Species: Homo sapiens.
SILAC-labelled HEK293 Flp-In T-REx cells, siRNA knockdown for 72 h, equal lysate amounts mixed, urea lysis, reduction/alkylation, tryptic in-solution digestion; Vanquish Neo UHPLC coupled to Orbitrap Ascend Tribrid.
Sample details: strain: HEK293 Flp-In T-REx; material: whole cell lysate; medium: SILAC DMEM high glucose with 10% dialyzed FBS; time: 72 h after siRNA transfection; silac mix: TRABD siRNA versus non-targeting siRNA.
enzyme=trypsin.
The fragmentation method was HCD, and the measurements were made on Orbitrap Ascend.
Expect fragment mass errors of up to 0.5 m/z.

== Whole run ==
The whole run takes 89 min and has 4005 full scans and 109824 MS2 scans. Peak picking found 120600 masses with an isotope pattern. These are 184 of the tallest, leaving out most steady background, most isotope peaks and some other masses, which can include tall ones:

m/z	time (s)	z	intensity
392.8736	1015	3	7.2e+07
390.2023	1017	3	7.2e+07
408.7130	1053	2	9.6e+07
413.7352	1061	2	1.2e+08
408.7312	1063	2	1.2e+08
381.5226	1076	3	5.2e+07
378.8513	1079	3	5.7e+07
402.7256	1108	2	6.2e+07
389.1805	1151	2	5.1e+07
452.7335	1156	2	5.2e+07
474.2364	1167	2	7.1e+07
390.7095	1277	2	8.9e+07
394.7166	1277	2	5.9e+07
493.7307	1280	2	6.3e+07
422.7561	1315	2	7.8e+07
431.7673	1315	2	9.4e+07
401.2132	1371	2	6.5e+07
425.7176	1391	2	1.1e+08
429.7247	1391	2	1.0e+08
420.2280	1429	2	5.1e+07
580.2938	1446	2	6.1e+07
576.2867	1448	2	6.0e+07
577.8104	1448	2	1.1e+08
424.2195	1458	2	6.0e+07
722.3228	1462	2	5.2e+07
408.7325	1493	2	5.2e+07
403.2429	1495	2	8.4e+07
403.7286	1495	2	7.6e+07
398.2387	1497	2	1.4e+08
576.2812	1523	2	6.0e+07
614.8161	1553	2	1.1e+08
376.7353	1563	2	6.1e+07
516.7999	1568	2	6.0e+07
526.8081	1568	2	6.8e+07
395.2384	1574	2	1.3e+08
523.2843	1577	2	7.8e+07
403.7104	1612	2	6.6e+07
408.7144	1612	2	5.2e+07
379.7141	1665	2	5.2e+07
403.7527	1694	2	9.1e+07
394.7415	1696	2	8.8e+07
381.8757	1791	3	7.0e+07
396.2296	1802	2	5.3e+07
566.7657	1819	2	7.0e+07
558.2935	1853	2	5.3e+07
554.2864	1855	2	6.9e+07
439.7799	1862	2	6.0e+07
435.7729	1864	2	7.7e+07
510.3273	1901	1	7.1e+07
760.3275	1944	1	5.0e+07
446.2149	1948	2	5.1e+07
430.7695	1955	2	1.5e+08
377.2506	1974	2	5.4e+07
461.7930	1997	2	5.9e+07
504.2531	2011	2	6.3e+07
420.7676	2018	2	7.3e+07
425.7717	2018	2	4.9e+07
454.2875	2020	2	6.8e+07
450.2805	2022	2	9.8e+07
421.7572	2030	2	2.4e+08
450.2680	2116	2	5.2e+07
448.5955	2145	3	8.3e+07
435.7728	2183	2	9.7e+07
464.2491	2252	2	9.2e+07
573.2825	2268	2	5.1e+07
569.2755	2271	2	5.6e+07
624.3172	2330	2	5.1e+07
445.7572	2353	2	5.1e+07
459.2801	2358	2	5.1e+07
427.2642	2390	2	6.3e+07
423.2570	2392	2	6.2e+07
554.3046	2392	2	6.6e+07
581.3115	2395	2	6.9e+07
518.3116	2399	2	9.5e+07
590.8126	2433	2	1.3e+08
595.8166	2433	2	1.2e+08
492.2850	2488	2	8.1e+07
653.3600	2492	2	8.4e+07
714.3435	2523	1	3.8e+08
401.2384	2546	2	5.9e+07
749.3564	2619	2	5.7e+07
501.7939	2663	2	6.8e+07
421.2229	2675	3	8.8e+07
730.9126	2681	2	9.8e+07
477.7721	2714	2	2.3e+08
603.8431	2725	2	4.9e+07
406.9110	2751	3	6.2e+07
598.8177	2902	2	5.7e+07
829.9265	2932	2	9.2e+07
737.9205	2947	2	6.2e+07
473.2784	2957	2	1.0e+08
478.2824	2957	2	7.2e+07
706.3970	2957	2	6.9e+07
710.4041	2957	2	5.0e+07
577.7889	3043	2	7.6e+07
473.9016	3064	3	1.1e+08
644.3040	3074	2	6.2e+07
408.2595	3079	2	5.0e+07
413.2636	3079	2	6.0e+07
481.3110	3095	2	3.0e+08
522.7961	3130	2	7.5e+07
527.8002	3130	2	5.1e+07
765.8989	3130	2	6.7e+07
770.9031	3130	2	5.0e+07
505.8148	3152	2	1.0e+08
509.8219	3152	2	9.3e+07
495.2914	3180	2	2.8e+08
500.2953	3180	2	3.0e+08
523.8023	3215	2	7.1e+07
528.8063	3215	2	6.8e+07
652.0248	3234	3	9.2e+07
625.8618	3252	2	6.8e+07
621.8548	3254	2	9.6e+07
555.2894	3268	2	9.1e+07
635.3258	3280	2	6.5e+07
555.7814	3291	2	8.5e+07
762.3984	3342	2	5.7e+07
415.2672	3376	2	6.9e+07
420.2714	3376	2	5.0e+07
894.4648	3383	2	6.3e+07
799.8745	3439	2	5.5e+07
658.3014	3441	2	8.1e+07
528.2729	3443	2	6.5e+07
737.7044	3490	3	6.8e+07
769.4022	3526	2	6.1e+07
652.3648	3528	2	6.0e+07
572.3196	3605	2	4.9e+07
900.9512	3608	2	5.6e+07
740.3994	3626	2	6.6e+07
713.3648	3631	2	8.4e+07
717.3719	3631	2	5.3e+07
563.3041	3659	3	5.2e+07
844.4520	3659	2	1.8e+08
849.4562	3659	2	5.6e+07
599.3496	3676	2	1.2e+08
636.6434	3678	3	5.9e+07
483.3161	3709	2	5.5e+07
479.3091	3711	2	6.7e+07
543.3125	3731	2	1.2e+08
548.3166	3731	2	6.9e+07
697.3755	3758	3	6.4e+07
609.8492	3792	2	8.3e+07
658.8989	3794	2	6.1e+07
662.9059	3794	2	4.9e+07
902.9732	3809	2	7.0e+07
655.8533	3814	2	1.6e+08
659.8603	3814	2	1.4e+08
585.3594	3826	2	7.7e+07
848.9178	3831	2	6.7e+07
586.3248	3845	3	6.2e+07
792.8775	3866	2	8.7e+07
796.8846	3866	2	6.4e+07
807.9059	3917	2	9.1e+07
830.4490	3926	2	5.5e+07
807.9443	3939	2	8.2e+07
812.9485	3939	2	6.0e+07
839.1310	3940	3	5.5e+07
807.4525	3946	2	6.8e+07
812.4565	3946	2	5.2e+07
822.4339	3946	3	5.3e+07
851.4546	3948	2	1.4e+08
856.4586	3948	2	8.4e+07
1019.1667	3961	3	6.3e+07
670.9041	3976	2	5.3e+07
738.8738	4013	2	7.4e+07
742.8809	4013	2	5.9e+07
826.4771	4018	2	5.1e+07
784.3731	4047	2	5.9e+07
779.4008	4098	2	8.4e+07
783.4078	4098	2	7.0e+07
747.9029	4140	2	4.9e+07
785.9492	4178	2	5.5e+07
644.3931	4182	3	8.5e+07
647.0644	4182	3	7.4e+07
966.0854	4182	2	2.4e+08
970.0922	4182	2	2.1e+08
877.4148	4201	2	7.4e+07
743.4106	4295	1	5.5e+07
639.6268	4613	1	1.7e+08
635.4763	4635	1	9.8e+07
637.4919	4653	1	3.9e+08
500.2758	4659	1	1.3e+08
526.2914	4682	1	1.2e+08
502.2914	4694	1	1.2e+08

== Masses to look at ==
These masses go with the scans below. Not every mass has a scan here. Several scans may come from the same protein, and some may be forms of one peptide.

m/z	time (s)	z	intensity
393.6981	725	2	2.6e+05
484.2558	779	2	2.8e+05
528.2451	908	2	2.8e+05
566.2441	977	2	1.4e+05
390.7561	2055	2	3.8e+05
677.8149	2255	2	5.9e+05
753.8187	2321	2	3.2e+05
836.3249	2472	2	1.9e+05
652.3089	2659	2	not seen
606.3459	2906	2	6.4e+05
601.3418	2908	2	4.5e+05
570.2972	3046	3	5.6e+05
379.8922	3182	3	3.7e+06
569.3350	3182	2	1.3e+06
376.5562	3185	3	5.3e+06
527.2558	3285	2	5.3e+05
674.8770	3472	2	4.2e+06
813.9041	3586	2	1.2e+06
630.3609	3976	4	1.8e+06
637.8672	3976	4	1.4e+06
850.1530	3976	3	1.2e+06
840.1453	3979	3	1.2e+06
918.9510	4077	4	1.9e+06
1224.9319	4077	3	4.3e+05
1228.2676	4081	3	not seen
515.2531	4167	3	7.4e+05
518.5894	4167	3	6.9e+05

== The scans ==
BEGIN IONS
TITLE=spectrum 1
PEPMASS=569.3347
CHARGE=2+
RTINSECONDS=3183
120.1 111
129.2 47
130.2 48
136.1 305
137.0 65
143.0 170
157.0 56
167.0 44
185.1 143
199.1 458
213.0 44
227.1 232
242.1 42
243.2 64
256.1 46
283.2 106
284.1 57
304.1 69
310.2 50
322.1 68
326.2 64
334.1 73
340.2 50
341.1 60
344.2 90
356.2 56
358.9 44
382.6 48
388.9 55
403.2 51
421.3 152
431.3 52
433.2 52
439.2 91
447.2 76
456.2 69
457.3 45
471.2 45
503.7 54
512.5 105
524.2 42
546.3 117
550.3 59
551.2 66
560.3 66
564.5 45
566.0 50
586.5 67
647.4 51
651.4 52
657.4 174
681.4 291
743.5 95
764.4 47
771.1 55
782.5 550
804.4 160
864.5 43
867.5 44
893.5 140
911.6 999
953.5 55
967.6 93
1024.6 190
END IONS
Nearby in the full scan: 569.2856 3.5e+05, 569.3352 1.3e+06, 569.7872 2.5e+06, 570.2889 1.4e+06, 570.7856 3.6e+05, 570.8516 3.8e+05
Possible identities:
  LLETLFVHR(+10.01) (0.99)
Fragment assignments: immonium F = 120.1 | y1 = 185.1 | a2 = 199.1 | b2 = 227.1 | y2 = 322.1 | b3 = 356.2 | y3-H2O = 403.2 | y3 = 421.3 | b4-H2O = 439.2 | y7++ = 456.2 | b4 = 457.3 | y4-NH3 = 551.2 | p-H2O++ = 560.3 | y5 = 681.4 | y6-H2O = 764.4 | y6 = 782.5 | y7-H2O = 893.5 | y7 = 911.6 | b8 = 953.5 | y8 = 1024.6

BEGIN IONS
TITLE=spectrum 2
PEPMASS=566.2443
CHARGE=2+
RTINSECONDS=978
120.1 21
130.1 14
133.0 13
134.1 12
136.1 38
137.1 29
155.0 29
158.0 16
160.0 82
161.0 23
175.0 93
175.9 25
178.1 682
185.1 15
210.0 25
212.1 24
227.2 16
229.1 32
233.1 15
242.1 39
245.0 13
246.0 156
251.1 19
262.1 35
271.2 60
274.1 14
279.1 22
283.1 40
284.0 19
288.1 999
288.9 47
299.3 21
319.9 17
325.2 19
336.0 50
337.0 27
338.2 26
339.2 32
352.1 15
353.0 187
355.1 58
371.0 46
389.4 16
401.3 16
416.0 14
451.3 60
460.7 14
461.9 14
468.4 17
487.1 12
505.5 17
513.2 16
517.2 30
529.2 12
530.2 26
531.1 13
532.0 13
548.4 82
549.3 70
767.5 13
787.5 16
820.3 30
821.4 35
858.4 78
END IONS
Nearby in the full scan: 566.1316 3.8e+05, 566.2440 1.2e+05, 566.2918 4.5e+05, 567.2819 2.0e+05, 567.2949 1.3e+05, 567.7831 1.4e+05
Possible identities:
  C(+57.02)IAC(+57.02)QC(+57.02)PSK(+8.01) (0.70)
  something else (0.30)
Fragment assignments: y1 = 155.0 | y2 = 242.1 | a2 = 246.0 | y3 = 339.2 | y7 = 858.4

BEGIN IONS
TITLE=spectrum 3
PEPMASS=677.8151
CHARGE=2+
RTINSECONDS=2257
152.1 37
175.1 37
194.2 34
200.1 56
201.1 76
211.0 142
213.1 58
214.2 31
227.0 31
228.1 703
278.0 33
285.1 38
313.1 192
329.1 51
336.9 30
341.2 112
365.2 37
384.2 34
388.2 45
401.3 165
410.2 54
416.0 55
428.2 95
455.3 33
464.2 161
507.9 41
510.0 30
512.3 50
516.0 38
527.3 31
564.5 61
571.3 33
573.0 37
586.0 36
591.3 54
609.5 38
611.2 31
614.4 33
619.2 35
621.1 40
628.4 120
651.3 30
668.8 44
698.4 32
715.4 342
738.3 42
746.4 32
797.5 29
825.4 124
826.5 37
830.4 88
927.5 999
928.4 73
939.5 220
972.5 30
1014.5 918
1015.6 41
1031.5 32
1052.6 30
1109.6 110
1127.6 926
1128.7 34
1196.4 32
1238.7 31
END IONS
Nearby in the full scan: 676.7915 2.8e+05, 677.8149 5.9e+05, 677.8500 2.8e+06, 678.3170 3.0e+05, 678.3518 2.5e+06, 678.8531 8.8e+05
Possible identities:
  TGSGLNSFYDQR(+10.01) (0.99)
Fragment assignments: b3-H2O = 228.1 | b4-H2O = 285.1 | y2 = 313.1 | a5 = 388.2 | y3-H2O = 410.2 | y3 = 428.2 | b6-H2O = 512.3 | y4 = 591.3 | y5 = 738.3 | b8-H2O = 746.4 | y6 = 825.4 | y6 M+1 = 826.5 | b9 = 927.5 | b9 M+1 = 928.4 | y7 = 939.5 | a10 = 1014.5 | y8 = 1052.6 | y9 = 1109.6

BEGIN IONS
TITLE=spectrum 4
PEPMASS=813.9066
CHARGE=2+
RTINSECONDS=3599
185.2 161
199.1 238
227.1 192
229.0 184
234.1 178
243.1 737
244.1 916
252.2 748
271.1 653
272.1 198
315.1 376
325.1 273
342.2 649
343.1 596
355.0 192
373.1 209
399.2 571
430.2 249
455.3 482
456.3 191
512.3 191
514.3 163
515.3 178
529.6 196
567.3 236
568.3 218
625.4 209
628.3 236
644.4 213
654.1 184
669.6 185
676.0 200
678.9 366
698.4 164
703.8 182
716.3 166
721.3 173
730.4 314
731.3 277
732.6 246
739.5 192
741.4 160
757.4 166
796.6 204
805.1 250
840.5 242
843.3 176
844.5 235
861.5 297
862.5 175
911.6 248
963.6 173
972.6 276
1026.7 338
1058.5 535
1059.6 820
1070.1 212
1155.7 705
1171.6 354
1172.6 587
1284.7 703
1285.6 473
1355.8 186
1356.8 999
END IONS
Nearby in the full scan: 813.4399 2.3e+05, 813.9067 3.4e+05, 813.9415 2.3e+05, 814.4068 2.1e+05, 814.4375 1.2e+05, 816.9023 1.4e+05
Possible identities:
  AGDVEEDASQLIFPK(+8.01) (0.99)
Fragment assignments: y2-H2O = 234.1 | b3 = 244.1 | y2 = 252.2 | a4 = 315.1 | b4-H2O = 325.1 | y3 = 399.2 | y4 = 512.3 | y5 = 625.4 | b7 = 716.3 | p-H2O++ = 805.1 | y7 = 840.5 | y8 = 911.6 | y9 = 1026.7 | y10 = 1155.7 | y11 = 1284.7 | y11 M+1 = 1285.6

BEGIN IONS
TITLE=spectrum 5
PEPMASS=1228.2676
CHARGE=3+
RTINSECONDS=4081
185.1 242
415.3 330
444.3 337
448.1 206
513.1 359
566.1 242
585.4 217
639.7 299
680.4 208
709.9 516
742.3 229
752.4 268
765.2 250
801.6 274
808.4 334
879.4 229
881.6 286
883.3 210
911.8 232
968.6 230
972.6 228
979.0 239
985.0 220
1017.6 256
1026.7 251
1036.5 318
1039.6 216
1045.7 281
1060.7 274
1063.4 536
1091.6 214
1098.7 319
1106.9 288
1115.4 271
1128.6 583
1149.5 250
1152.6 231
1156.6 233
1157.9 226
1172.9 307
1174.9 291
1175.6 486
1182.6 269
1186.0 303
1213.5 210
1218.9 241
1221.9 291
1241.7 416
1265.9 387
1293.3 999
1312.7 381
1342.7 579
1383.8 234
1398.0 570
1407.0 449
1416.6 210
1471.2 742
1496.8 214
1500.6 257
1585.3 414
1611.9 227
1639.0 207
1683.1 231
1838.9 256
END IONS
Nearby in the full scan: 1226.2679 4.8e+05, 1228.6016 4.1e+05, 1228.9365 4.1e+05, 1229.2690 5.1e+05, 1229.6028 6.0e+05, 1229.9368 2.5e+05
Possible identities:
  LADDVDLEQVANETHGHVGADLAALC(+57.02)SEAALQAIR(+10.01) (0.99)
Fragment assignments: y1 or b2 = 185.1 | b4 = 415.3 | b11++ = 585.4 | b7 = 742.3 | y7 = 752.4 | y8 = 881.6 | y9 = 968.6 | b18++ = 972.6 | b20++ = 1036.5 | b10 = 1098.7 | y10 = 1128.6 | b11-NH3 = 1152.6 | b23++ = 1186.0 | b24++ = 1221.9 | y11 = 1241.7 | y25++ = 1293.3 | y12 = 1312.7 | y26++ = 1342.7 | y13 = 1383.8 | y27++ = 1407.0 | y28++ = 1471.2 | y14 = 1496.8 | y30++ = 1585.3 | y15 = 1611.9 | y16 = 1683.1 | y18 = 1838.9

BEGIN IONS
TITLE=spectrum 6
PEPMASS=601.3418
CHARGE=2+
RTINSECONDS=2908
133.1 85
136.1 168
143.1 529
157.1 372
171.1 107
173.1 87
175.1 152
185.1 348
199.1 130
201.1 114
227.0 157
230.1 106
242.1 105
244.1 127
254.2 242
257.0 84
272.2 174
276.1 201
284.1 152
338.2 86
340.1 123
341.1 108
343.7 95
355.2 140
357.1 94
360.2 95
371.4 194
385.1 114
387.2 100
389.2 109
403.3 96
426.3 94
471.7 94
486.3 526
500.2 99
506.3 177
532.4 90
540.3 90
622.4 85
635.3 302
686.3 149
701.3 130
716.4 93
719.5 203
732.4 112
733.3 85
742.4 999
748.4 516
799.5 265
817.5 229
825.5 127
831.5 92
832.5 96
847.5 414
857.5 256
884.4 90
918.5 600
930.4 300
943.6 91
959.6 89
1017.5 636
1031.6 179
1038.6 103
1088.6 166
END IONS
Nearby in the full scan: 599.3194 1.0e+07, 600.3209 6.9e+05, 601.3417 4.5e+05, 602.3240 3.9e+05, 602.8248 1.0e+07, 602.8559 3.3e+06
Possible identities:
  IAVAVLEETTR (0.99)
Fragment assignments: a2 = 157.1 | y1 = 175.1 | b2 = 185.1 | y2 = 276.1 | b3 = 284.1 | b4 = 355.2 | y3-NH3 = 360.2 | a5 = 426.3 | y4 = 506.3 | y5 = 635.3 | y6 = 748.4 | b8 = 825.5 | y7 = 847.5 | y8 = 918.5 | y9 = 1017.5 | y10 = 1088.6

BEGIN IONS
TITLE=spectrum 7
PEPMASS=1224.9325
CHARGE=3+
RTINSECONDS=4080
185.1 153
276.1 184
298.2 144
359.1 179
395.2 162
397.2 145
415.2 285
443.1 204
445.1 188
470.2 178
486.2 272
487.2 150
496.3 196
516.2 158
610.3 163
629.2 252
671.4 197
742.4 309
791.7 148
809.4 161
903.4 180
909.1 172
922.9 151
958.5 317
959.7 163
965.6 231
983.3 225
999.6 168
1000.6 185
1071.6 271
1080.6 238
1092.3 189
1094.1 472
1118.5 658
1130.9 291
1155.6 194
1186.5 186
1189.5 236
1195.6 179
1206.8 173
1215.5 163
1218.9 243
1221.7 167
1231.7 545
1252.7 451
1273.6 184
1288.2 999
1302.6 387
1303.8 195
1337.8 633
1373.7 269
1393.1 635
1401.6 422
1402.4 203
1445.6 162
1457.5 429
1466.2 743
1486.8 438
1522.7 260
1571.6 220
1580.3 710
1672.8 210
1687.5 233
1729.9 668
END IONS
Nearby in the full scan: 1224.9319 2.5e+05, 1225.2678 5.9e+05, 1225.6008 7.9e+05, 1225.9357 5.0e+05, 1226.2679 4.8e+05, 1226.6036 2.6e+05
Compared with scan 5, this peptide measures about 10.01 Da lighter. Shared peaks include that scan's b4 and b24++. Shifted by that mass: that scan's y7 to 742.4, y9 to 958.5, y10 to 1118.5, y11 to 1231.7, y12 to 1302.6.
Possible identities:
  LADDVDLEQVANETHGHVGADLAALC(+57.02)SEAALQAIR (0.99)
Fragment assignments: b2 = 185.1 | y3 = 359.1 | b4-H2O = 397.2 | b4 = 415.2 | y4-NH3 = 470.2 | a5 = 486.2 | y4 = 487.2 | b5-H2O = 496.3 | b6 = 629.2 | y6 = 671.4 | y7 = 742.4 | b17++ = 922.9 | y9 = 958.5 | y9 M+1 = 959.7 | y19++ = 983.3 | b9 = 999.6 | y21-H2O++ = 1071.6 | y21++ = 1080.6 | b21++ = 1094.1 | y10 = 1118.5 | y22++ = 1130.9 | b23++ or y23-H2O++ = 1186.5 | y23++ = 1195.6 | p-H2O+++ = 1218.9 | b24++ = 1221.7 | y11 = 1231.7 | y24++ = 1252.7 | y25++ = 1288.2 | y12 = 1302.6 | y12 M+1 = 1303.8 | y26++ = 1337.8 | y13 = 1373.7 | y27++ or b27++ = 1401.6 | y28++ or b28++ = 1466.2 | y14 = 1486.8 | y29++ = 1522.7 | y30++ = 1580.3 | y16 = 1672.8 | y32++ = 1687.5 | y17 = 1729.9

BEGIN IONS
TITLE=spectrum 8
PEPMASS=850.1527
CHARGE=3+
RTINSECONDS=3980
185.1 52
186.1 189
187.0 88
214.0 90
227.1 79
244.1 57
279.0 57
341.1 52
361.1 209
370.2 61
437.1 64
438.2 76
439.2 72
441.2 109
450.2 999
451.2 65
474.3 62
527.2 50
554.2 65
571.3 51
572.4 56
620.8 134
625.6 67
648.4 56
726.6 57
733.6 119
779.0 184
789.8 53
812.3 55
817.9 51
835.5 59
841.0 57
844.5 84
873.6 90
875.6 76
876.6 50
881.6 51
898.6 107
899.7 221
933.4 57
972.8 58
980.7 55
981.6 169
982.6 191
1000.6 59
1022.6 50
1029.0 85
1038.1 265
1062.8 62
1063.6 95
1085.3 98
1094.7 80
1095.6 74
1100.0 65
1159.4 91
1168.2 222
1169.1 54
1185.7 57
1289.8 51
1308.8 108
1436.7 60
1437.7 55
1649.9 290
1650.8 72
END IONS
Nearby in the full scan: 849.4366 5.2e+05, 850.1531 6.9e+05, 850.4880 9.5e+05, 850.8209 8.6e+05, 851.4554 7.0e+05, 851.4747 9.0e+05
Possible identities:
  NVFIIGATNR(+10.01)PDIIDPAILR(+10.01)PGR(+10.01) (0.90)
Fragment assignments: y1 = 185.1 | a2 = 186.1 | b2 = 214.0 | b3 = 361.1 | y8++ = 450.2 | b4 = 474.3 | y11++ = 620.8 | y22+++ = 812.3 | p-H2O+++ = 844.5 | y8-H2O = 881.6 | y8 = 899.7 | y18++ = 981.6 | b19++ = 1022.6 | y19-H2O++ = 1029.0 | y19++ = 1038.1 | y20++ = 1094.7 | y21-H2O++ = 1159.4 | y21++ = 1168.2 | b12 = 1308.8 | b15 = 1649.9 | b15 M+1 = 1650.8

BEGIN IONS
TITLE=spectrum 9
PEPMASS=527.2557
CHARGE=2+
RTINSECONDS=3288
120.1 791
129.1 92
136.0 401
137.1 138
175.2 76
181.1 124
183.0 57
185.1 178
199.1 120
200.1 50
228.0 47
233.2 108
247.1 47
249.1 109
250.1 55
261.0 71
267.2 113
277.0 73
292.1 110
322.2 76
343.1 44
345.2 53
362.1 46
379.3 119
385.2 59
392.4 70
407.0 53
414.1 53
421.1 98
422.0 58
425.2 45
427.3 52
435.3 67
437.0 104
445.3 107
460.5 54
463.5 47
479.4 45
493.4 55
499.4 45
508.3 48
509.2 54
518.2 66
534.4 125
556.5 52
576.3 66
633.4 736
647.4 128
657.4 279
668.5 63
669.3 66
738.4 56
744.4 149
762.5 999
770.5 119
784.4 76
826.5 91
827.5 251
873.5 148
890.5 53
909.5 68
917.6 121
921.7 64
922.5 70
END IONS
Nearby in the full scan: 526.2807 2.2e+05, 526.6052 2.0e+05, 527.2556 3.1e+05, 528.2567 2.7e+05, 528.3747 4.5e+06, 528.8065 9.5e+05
Possible identities:
  SGFEGMFIR(+10.01) (0.99)
Fragment assignments: immonium F = 120.1 | y1 = 185.1 | b3 = 292.1 | b4 = 421.1 | y3-H2O = 427.3 | y3 = 445.3 | p-H2O++ = 518.2 | y4 = 576.3 | y5 = 633.4 | b7-H2O = 738.4 | y6-H2O = 744.4 | y6 = 762.5 | y7 = 909.5

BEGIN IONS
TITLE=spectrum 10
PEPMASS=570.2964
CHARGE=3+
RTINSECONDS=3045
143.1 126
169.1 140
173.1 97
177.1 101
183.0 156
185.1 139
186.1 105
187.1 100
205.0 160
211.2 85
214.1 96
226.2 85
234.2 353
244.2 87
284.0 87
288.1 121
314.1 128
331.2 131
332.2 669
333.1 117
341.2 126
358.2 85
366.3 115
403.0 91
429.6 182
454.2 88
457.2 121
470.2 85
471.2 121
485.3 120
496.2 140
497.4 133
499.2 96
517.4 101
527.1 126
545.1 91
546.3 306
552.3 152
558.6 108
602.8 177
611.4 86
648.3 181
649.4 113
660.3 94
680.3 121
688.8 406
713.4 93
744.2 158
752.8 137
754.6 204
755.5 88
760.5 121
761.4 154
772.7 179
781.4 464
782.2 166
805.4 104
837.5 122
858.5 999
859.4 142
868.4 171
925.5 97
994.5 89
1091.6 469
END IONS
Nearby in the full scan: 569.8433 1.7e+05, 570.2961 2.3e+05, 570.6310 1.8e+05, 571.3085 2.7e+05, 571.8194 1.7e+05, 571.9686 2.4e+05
Possible identities:
  FGQGDLPK(+8.01)PINSDFR(+10.01) (0.99)
Fragment assignments: a2 = 177.1 | y1 = 185.1 | b2 = 205.0 | y2 = 332.2 | b7++ = 358.2 | y9++ = 546.3 | y10++ = 602.8 | y5 = 648.3 | y11++ = 660.3 | y12++ = 688.8 | y6 = 761.4 | y14++ = 781.4 | y7 = 858.5 | y7 M+1 = 859.4 | y8 = 994.5 | y9 = 1091.6

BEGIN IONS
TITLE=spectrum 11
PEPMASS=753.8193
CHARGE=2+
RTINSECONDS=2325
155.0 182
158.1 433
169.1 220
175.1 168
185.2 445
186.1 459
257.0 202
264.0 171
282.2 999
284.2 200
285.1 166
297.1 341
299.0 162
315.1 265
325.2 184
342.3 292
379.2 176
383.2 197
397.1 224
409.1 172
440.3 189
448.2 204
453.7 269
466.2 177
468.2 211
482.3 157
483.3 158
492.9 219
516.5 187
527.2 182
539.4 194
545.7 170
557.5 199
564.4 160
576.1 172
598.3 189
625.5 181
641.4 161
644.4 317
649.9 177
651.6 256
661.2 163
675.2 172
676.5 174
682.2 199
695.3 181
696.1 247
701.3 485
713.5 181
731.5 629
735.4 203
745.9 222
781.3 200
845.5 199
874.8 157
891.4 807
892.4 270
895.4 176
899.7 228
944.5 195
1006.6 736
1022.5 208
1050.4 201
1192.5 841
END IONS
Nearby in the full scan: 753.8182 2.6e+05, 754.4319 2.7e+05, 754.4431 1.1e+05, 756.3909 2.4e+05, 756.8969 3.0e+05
Possible identities:
  EGQWDC(+57.02)SSC(+57.02)LVR(+10.01) (0.99)
Fragment assignments: b2-H2O = 169.1 | y1 = 185.2 | y2 = 284.2 | b3-H2O = 297.1 | b3 = 315.1 | b4-H2O = 483.3 | y4-H2O = 539.4 | y4 = 557.5 | b5-H2O = 598.3 | y5 = 644.4 | y6 = 731.5 | y7 = 891.4 | y7 M+1 = 892.4 | y8 = 1006.6 | y9 = 1192.5

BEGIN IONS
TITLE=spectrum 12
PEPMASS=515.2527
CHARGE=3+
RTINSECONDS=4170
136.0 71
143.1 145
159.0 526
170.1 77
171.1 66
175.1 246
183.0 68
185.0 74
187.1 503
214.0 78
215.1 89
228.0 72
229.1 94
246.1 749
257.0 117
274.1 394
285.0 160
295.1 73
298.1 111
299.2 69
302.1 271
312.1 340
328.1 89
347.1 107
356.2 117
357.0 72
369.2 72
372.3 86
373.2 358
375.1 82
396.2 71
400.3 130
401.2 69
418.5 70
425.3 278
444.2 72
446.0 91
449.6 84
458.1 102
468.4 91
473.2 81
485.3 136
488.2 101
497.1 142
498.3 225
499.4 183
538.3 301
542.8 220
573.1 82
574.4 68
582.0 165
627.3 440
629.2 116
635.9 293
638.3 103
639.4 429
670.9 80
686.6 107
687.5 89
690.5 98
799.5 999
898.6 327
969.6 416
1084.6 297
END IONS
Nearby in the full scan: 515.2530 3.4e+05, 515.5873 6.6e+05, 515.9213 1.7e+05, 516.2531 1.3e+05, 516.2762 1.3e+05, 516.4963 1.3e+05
Possible identities:
  SWWDAVC(+57.02)TLIHR (0.99)
Fragment assignments: immonium W = 159.0 | y1 = 175.1 | a2 = 246.1 | b2 = 274.1 | y2-NH3 = 295.1 | y2 = 312.1 | b6++ = 373.2 | y6++ = 400.3 | y3 = 425.3 | b7-H2O++ = 444.2 | y8++ = 485.3 | y4 = 538.3 | y9++ = 542.8 | y10++ = 635.9 | y5 = 639.4 | y6 = 799.5 | y7 = 898.6 | y8 = 969.6 | y9 = 1084.6

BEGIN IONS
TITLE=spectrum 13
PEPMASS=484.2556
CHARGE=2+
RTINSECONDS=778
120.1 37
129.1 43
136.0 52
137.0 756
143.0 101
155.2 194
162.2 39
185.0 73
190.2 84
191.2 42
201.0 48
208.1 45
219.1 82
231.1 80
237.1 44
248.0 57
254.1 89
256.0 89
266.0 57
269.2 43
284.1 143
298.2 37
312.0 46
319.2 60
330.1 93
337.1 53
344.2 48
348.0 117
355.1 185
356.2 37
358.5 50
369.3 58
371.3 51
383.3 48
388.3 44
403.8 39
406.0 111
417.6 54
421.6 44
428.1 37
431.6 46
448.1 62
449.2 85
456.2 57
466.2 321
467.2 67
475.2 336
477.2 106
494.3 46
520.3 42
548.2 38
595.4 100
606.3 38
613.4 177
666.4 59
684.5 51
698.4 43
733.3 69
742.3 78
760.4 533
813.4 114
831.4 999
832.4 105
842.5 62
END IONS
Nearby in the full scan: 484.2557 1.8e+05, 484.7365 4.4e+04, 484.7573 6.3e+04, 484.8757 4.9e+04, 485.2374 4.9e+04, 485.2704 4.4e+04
Possible identities:
  K(+8.01)AFEEAEK(+8.01) (0.99)
Fragment assignments: immonium F = 120.1 | y1-H2O = 137.0 | y1 = 155.2 | b2-H2O = 190.2 | b2 = 208.1 | y2 = 284.1 | y3 or b3 = 355.1 | b4-H2O or y4-H2O = 466.2 | p-H2O++ = 475.2 | b5-H2O or y5-H2O = 595.4 | y5 or b5 = 613.4 | b6-H2O = 666.4 | b6 = 684.5 | y6 = 760.4 | b7 = 813.4 | y7 = 831.4 | y7 M+1 = 832.4

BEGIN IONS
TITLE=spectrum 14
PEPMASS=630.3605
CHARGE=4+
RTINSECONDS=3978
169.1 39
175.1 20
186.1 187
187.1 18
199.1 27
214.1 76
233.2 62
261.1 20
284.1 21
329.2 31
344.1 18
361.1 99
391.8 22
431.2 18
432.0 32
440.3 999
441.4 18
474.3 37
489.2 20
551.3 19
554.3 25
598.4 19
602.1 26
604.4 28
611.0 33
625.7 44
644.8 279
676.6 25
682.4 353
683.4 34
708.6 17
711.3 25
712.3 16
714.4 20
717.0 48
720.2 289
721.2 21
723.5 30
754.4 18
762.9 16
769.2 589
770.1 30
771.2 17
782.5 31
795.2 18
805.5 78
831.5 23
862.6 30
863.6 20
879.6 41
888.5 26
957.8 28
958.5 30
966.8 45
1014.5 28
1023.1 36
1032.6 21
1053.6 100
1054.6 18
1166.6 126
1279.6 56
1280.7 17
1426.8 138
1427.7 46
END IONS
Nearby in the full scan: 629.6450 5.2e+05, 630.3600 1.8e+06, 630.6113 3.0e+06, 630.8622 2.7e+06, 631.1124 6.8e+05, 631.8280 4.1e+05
Relative to scan 8, this peptide measures about 30.02 Da lighter. Recurring here: scan 8's b3 and b4. Moved by the same mass, divided by the ion's charge: that scan's y18++ to 966.8, y19++ to 1023.1.
Possible identities:
  NVFIIGATNRPDIIDPAILRPGR (0.99)
Fragment assignments: a2 = 186.1 | y3 = 329.2 | b3 = 361.1 | y7++ = 391.8 | y8++ = 440.3 | b4 = 474.3 | y11++ = 611.0 | y18+++ = 644.8 | y19+++ = 682.4 | y13++ = 717.0 | y20+++ = 720.2 | y21+++ = 769.2 | y7 = 782.5 | y8-NH3 = 862.6 | y8-NH3 M+1 = 863.6 | y8 = 879.6 | y18++ = 966.8 | y19++ = 1023.1 | b11-NH3 = 1166.6

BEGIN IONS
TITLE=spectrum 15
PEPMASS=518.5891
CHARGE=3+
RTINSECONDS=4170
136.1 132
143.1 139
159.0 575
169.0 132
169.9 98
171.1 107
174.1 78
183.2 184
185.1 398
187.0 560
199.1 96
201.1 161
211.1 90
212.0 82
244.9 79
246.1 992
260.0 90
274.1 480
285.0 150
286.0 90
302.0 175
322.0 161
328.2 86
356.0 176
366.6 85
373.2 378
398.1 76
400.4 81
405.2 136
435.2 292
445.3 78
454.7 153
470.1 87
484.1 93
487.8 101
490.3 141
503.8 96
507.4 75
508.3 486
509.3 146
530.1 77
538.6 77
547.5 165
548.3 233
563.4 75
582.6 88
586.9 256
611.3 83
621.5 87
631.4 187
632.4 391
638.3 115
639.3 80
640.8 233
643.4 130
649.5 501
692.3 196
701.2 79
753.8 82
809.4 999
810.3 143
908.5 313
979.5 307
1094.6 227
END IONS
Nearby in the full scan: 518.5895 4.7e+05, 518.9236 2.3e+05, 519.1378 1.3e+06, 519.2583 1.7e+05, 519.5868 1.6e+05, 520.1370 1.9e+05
Against scan 12, the neutral mass is about 10.01 Da heavier. The peaks in common include scan 12's b2 and b6++. Shifted by that mass: scan 12's y1 to 185.1, y3 to 435.2, y4 to 548.3, y5 to 649.5, y6 to 809.4.
Possible identities:
  SWWDAVC(+57.02)TLIHR(+10.01) (0.99)
Fragment assignments: immonium W = 159.0 | y1 = 185.1 | a2 = 246.1 | b2 = 274.1 | b6++ = 373.2 | y6++ = 405.2 | y3 = 435.2 | y7++ = 454.7 | y8++ = 490.3 | b8++ = 503.8 | y9-H2O++ = 538.6 | y4 = 548.3 | y5-H2O = 631.4 | y10++ = 640.8 | y5 = 649.5 | y6 = 809.4 | y6 M+1 = 810.3 | y7 = 908.5 | y8 = 979.5 | y9 = 1094.6

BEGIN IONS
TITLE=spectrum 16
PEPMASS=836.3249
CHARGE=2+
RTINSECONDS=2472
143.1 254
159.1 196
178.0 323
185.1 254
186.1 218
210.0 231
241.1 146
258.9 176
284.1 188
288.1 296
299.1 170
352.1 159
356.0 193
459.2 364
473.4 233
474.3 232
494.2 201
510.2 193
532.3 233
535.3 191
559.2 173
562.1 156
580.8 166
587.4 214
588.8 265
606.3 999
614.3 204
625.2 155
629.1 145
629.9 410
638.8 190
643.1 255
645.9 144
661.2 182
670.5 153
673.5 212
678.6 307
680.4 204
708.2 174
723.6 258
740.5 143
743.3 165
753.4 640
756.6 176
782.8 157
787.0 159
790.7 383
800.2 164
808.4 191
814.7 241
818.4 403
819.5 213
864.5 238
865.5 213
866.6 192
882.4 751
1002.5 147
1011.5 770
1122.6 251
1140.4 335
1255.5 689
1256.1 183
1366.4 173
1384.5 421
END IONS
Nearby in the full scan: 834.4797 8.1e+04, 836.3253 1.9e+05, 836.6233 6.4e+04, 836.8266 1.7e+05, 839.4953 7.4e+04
Possible identities:
  TGEEDEEEFFC(+57.02)NR(+10.01) (0.99)
Fragment assignments: b2 = 159.1 | y1 = 185.1 | b3 = 288.1 | y2 = 299.1 | y3 = 459.2 | b5 = 532.3 | y4 = 606.3 | b6 = 661.2 | y5 = 753.4 | y6 = 882.4 | y7 = 1011.5 | y8 = 1140.4 | y9 = 1255.5 | y10 = 1384.5

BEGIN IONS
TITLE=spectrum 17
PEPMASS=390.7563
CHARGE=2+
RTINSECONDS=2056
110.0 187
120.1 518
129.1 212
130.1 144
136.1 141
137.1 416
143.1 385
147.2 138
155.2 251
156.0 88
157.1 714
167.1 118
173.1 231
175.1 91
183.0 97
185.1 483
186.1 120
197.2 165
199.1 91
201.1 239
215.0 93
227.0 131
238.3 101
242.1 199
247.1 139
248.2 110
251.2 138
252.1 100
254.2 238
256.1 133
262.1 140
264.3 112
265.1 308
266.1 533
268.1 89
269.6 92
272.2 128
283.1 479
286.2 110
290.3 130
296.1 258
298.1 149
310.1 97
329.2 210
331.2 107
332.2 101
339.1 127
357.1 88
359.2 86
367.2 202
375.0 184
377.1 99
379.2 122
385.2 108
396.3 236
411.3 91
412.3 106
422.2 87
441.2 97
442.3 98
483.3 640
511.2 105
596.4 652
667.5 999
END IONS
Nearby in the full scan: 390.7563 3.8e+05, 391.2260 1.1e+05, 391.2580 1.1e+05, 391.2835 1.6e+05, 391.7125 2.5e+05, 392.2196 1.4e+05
Possible identities:
  IALSIQK(+8.01) (0.99)
Fragment assignments: y1-H2O = 137.1 | y1 = 155.2 | a2 = 157.1 | b2-H2O = 167.1 | b2 = 185.1 | y2-H2O = 265.1 | y2 = 283.1 | b3 = 298.1 | b4-H2O = 367.2 | b4 = 385.2 | y3 = 396.3 | y4 = 483.3 | y5 = 596.4 | y6 = 667.5

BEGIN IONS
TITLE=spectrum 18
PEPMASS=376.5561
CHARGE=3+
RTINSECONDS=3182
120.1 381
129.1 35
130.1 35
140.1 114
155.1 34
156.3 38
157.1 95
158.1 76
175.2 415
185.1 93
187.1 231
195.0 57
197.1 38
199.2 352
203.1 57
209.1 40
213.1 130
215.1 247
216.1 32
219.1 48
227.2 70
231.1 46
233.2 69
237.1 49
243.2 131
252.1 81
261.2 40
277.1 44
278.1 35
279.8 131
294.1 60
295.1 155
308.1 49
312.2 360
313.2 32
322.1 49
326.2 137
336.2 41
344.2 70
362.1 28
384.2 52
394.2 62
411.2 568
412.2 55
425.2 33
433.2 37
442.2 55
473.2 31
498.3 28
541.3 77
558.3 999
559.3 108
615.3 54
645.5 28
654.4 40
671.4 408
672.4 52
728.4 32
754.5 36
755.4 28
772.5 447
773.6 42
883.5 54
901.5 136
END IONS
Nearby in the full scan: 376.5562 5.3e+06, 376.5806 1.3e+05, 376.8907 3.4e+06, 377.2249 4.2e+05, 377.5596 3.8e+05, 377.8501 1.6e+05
Relative to scan 1, the neutral mass is about 10.01 Da lighter. Recurring here: scan 1's b2. Shifted by that mass: scan 1's y1 to 175.2, y2 to 312.2, y3 to 411.2, y5 to 671.4, y6 to 772.5.
Possible identities:
  LLETLFVHR (0.99)
Fragment assignments: immonium F = 120.1 | y1-H2O = 157.1 | y1 = 175.2 | y4+++ = 187.1 | a2 = 199.2 | b2 = 227.2 | y4++ = 279.8 | y2-H2O = 294.1 | y2 = 312.2 | y5++ = 336.2 | y3-NH3 = 394.2 | y3 = 411.2 | y3 M+1 = 412.2 | y4-NH3 = 541.3 | y4 = 558.3 | y4 M+1 = 559.3 | y5 = 671.4 | y5 M+1 = 672.4 | y6 = 772.5 | y6 M+1 = 773.6 | y7-H2O = 883.5 | y7 = 901.5

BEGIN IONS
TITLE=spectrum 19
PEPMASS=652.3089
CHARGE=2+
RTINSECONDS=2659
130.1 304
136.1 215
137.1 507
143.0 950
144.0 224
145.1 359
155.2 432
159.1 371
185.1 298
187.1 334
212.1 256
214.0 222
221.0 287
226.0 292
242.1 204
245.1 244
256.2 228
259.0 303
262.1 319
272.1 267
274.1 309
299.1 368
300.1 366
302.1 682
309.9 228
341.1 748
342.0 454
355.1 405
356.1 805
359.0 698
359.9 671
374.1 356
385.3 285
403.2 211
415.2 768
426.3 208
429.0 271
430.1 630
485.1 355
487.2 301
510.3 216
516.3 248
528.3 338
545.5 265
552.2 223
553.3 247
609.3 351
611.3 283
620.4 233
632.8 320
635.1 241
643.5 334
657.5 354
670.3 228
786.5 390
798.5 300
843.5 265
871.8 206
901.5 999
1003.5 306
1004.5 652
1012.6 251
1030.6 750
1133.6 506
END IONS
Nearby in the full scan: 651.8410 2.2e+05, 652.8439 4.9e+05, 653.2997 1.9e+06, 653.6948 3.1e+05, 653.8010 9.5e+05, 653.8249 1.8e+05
Possible identities:
  SGEEDEEILFK(+8.01) (0.99)
Fragment assignments: y1-H2O = 137.1 | b2 = 145.1 | y1 = 155.2 | b3-H2O = 256.2 | b3 = 274.1 | y2 = 302.1 | b4 = 403.2 | y3 = 415.2 | y4-H2O = 510.3 | y8++ = 516.3 | y4 = 528.3 | p-H2O++ = 643.5 | y5 = 657.5 | y6 = 786.5 | y7 = 901.5 | y8-H2O = 1012.6 | y8 = 1030.6

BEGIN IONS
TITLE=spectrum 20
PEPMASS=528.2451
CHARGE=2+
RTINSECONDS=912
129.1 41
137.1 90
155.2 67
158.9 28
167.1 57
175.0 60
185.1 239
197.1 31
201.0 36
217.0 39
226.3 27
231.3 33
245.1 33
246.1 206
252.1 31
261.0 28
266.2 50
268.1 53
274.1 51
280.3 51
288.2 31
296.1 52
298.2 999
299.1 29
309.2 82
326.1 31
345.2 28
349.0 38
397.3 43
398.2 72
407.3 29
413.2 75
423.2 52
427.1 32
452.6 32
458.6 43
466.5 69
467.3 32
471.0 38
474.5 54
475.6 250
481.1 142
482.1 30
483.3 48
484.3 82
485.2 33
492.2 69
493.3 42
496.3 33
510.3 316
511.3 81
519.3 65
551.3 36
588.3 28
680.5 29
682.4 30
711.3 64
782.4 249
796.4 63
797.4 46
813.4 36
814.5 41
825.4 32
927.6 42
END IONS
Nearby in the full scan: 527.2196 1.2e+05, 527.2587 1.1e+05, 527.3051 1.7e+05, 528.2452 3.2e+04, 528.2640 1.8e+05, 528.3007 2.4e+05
Possible identities:
  C(+57.02)IAC(+57.02)QNPGK(+8.01) (0.80)
  something else (0.20)
Fragment assignments: y1-H2O = 137.1 | y1 = 155.2 | a2 = 246.1 | b2 = 274.1 | y3 = 309.2 | b3 = 345.2 | y4 = 423.2 | y5 = 551.3 | y6 = 711.3 | y7 = 782.4

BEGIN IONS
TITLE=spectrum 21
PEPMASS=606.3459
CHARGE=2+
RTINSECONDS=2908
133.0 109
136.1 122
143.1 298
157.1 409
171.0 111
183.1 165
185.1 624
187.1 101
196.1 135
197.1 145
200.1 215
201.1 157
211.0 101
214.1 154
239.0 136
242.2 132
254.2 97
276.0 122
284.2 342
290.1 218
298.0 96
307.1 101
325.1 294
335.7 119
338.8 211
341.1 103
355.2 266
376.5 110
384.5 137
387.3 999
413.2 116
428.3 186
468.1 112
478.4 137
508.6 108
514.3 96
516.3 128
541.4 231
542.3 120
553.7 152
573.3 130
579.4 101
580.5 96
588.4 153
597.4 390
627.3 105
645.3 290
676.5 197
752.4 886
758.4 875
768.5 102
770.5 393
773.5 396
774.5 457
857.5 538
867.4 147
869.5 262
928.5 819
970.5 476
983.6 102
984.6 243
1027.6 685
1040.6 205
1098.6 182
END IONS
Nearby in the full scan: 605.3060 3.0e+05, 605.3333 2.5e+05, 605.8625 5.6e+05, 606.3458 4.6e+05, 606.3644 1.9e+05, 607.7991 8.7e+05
Relative to scan 6, the neutral mass is about 10.01 Da heavier. Shared peaks include scan 6's b3 and b4. Shifted by that mass: scan 6's y4 to 516.3, y5 to 645.3, y6 to 758.4, y7 to 857.5, y8 to 928.5.
Possible identities:
  IAVAVLEETTR(+10.01) (0.99)
Fragment assignments: a2 = 157.1 | y1 or b2 = 185.1 | b3 = 284.2 | b4 = 355.2 | y3 = 387.3 | y9++ = 514.3 | y4 = 516.3 | p-H2O++ = 597.4 | y5-H2O = 627.3 | y5 = 645.3 | y6 = 758.4 | y7 = 857.5 | y8 = 928.5 | y9 = 1027.6 | y10 = 1098.6

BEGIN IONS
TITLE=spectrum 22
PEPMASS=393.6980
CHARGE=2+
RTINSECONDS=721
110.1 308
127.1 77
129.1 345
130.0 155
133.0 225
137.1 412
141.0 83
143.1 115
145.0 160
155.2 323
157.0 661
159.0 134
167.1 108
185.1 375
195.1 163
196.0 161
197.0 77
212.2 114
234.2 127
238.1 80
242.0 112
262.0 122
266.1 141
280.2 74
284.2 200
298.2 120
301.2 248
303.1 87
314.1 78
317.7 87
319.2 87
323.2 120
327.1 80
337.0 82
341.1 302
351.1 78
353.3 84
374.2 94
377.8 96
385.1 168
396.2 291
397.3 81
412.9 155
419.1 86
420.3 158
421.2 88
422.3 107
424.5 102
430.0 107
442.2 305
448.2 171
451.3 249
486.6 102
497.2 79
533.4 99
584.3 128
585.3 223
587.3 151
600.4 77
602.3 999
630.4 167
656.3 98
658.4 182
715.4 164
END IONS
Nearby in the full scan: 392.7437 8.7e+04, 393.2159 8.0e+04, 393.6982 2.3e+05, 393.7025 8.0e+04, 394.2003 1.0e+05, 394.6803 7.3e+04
Possible identities:
  ALC(+57.02)TGEK(+8.01) (0.99)
Fragment assignments: y1-H2O = 137.1 | y1 = 155.2 | a2 = 157.0 | b2-H2O = 167.1 | b2 = 185.1 | y2-H2O = 266.1 | y2 = 284.2 | y3-H2O = 323.2 | b3-H2O = 327.1 | y3 = 341.1 | y4 = 442.2 | y5-NH3 = 585.3 | y5 = 602.3 | y6 = 715.4

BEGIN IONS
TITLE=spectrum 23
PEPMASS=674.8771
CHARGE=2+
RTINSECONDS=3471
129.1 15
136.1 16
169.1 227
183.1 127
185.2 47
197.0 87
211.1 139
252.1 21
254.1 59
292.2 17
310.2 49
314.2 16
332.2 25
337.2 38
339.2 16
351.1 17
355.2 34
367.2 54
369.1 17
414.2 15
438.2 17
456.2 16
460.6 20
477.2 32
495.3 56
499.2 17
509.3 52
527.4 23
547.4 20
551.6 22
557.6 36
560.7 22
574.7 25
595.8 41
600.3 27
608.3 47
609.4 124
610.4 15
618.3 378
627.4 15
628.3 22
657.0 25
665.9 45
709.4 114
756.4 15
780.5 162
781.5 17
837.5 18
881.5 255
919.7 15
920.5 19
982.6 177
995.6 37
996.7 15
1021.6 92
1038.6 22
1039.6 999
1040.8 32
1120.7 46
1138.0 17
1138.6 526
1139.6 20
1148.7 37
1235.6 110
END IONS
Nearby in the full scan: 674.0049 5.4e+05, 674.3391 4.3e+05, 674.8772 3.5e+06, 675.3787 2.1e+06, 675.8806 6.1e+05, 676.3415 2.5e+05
Possible identities:
  LPVGTTATLYFR(+10.01) (0.99)
Fragment assignments: immonium Y = 136.1 | a2 = 183.1 | y1 = 185.2 | b2 = 211.1 | b3 = 310.2 | y2 = 332.2 | b4 = 367.2 | y3-H2O = 477.2 | y3 = 495.3 | y4 = 608.3 | y11-H2O++ = 609.4 | y11++ = 618.3 | p-H2O++ = 665.9 | y5 = 709.4 | y6 = 780.5 | y6 M+1 = 781.5 | y7 = 881.5 | y8 = 982.6 | y9-H2O = 1021.6 | y9 = 1039.6 | y10-H2O = 1120.7 | y10 = 1138.6 | y10 M+1 = 1139.6 | y11 = 1235.6

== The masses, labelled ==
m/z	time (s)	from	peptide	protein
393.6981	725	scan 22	ALC(+57.02)TGEK(+8.01)	RANBP2 (or a close relative)
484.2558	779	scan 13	K(+8.01)AFEEAEK(+8.01)	VCP
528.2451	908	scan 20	C(+57.02)IAC(+57.02)QNPGK(+8.01) (uncertain)	RANBP2, if the peptide is right
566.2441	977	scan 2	C(+57.02)IAC(+57.02)QC(+57.02)PSK(+8.01) (uncertain)	RANBP2, if the peptide is right
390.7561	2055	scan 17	IALSIQK(+8.01)	SAMD4B
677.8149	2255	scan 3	TGSGLNSFYDQR(+10.01)	RANBP2
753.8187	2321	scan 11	EGQWDC(+57.02)SSC(+57.02)LVR(+10.01)	RANBP2
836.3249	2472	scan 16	TGEEDEEEFFC(+57.02)NR(+10.01)	RANBP2
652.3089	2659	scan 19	SGEEDEEILFK(+8.01)	RANBP2
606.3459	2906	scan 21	IAVAVLEETTR(+10.01)	RANBP2 (or a close relative)
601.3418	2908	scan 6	IAVAVLEETTR	RANBP2 (or a close relative)
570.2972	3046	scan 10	FGQGDLPK(+8.01)PINSDFR(+10.01)	RANBP2
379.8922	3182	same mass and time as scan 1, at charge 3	LLETLFVHR(+10.01)	TECR
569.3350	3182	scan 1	LLETLFVHR(+10.01)	TECR
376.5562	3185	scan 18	LLETLFVHR	TECR
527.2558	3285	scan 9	SGFEGMFIR(+10.01)	RANBP2
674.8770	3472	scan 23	LPVGTTATLYFR(+10.01)	TECR
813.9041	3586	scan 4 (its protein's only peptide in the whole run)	AGDVEEDASQLIFPK(+8.01)	POLR2D (rests on one peptide)
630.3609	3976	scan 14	NVFIIGATNRPDIIDPAILRPGR	VCP
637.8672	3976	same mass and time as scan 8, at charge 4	NVFIIGATNR(+10.01)PDIIDPAILR(+10.01)PGR(+10.01)	VCP
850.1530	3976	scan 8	NVFIIGATNR(+10.01)PDIIDPAILR(+10.01)PGR(+10.01)	VCP
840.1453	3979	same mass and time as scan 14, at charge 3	NVFIIGATNRPDIIDPAILRPGR	VCP
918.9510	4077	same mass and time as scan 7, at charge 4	LADDVDLEQVANETHGHVGADLAALC(+57.02)SEAALQAIR	VCP
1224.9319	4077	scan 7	LADDVDLEQVANETHGHVGADLAALC(+57.02)SEAALQAIR	VCP
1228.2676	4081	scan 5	LADDVDLEQVANETHGHVGADLAALC(+57.02)SEAALQAIR(+10.01)	VCP
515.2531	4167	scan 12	SWWDAVC(+57.02)TLIHR	RANBP2 (or a close relative)
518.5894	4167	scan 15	SWWDAVC(+57.02)TLIHR(+10.01)	RANBP2 (or a close relative)

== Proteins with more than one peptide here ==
- Scans 1, 18 and 23: 2 peptides of Very-long-chain enoyl-CoA reductase (TECR, Q9NZ01). These scans cover residues 68-79 and 142-150 of its 308 residues.
- Scans 3, 6, 9, 10, 11, 12, 15, 16, 19, 21 and 22: 9 peptides of E3 SUMO-protein ligase RanBP2 (RANBP2, P49792). These scans cover residues 530-541, 585-596, 1186-1198, 1459-1473, 1544-1555, 1773-1781, 2467-2477, 2925-2935 and 3098-3104 of its 3224 residues. 3 of the peptides could also come from a close relative. Scans 2 and 20 may belong here too.
- Scans 5, 7, 8, 13 and 14: 3 peptides of Transitional endoplasmic reticulum ATPase (VCP, P55072). These scans cover residues 288-295, 390-424 and 616-638 of its 806 residues.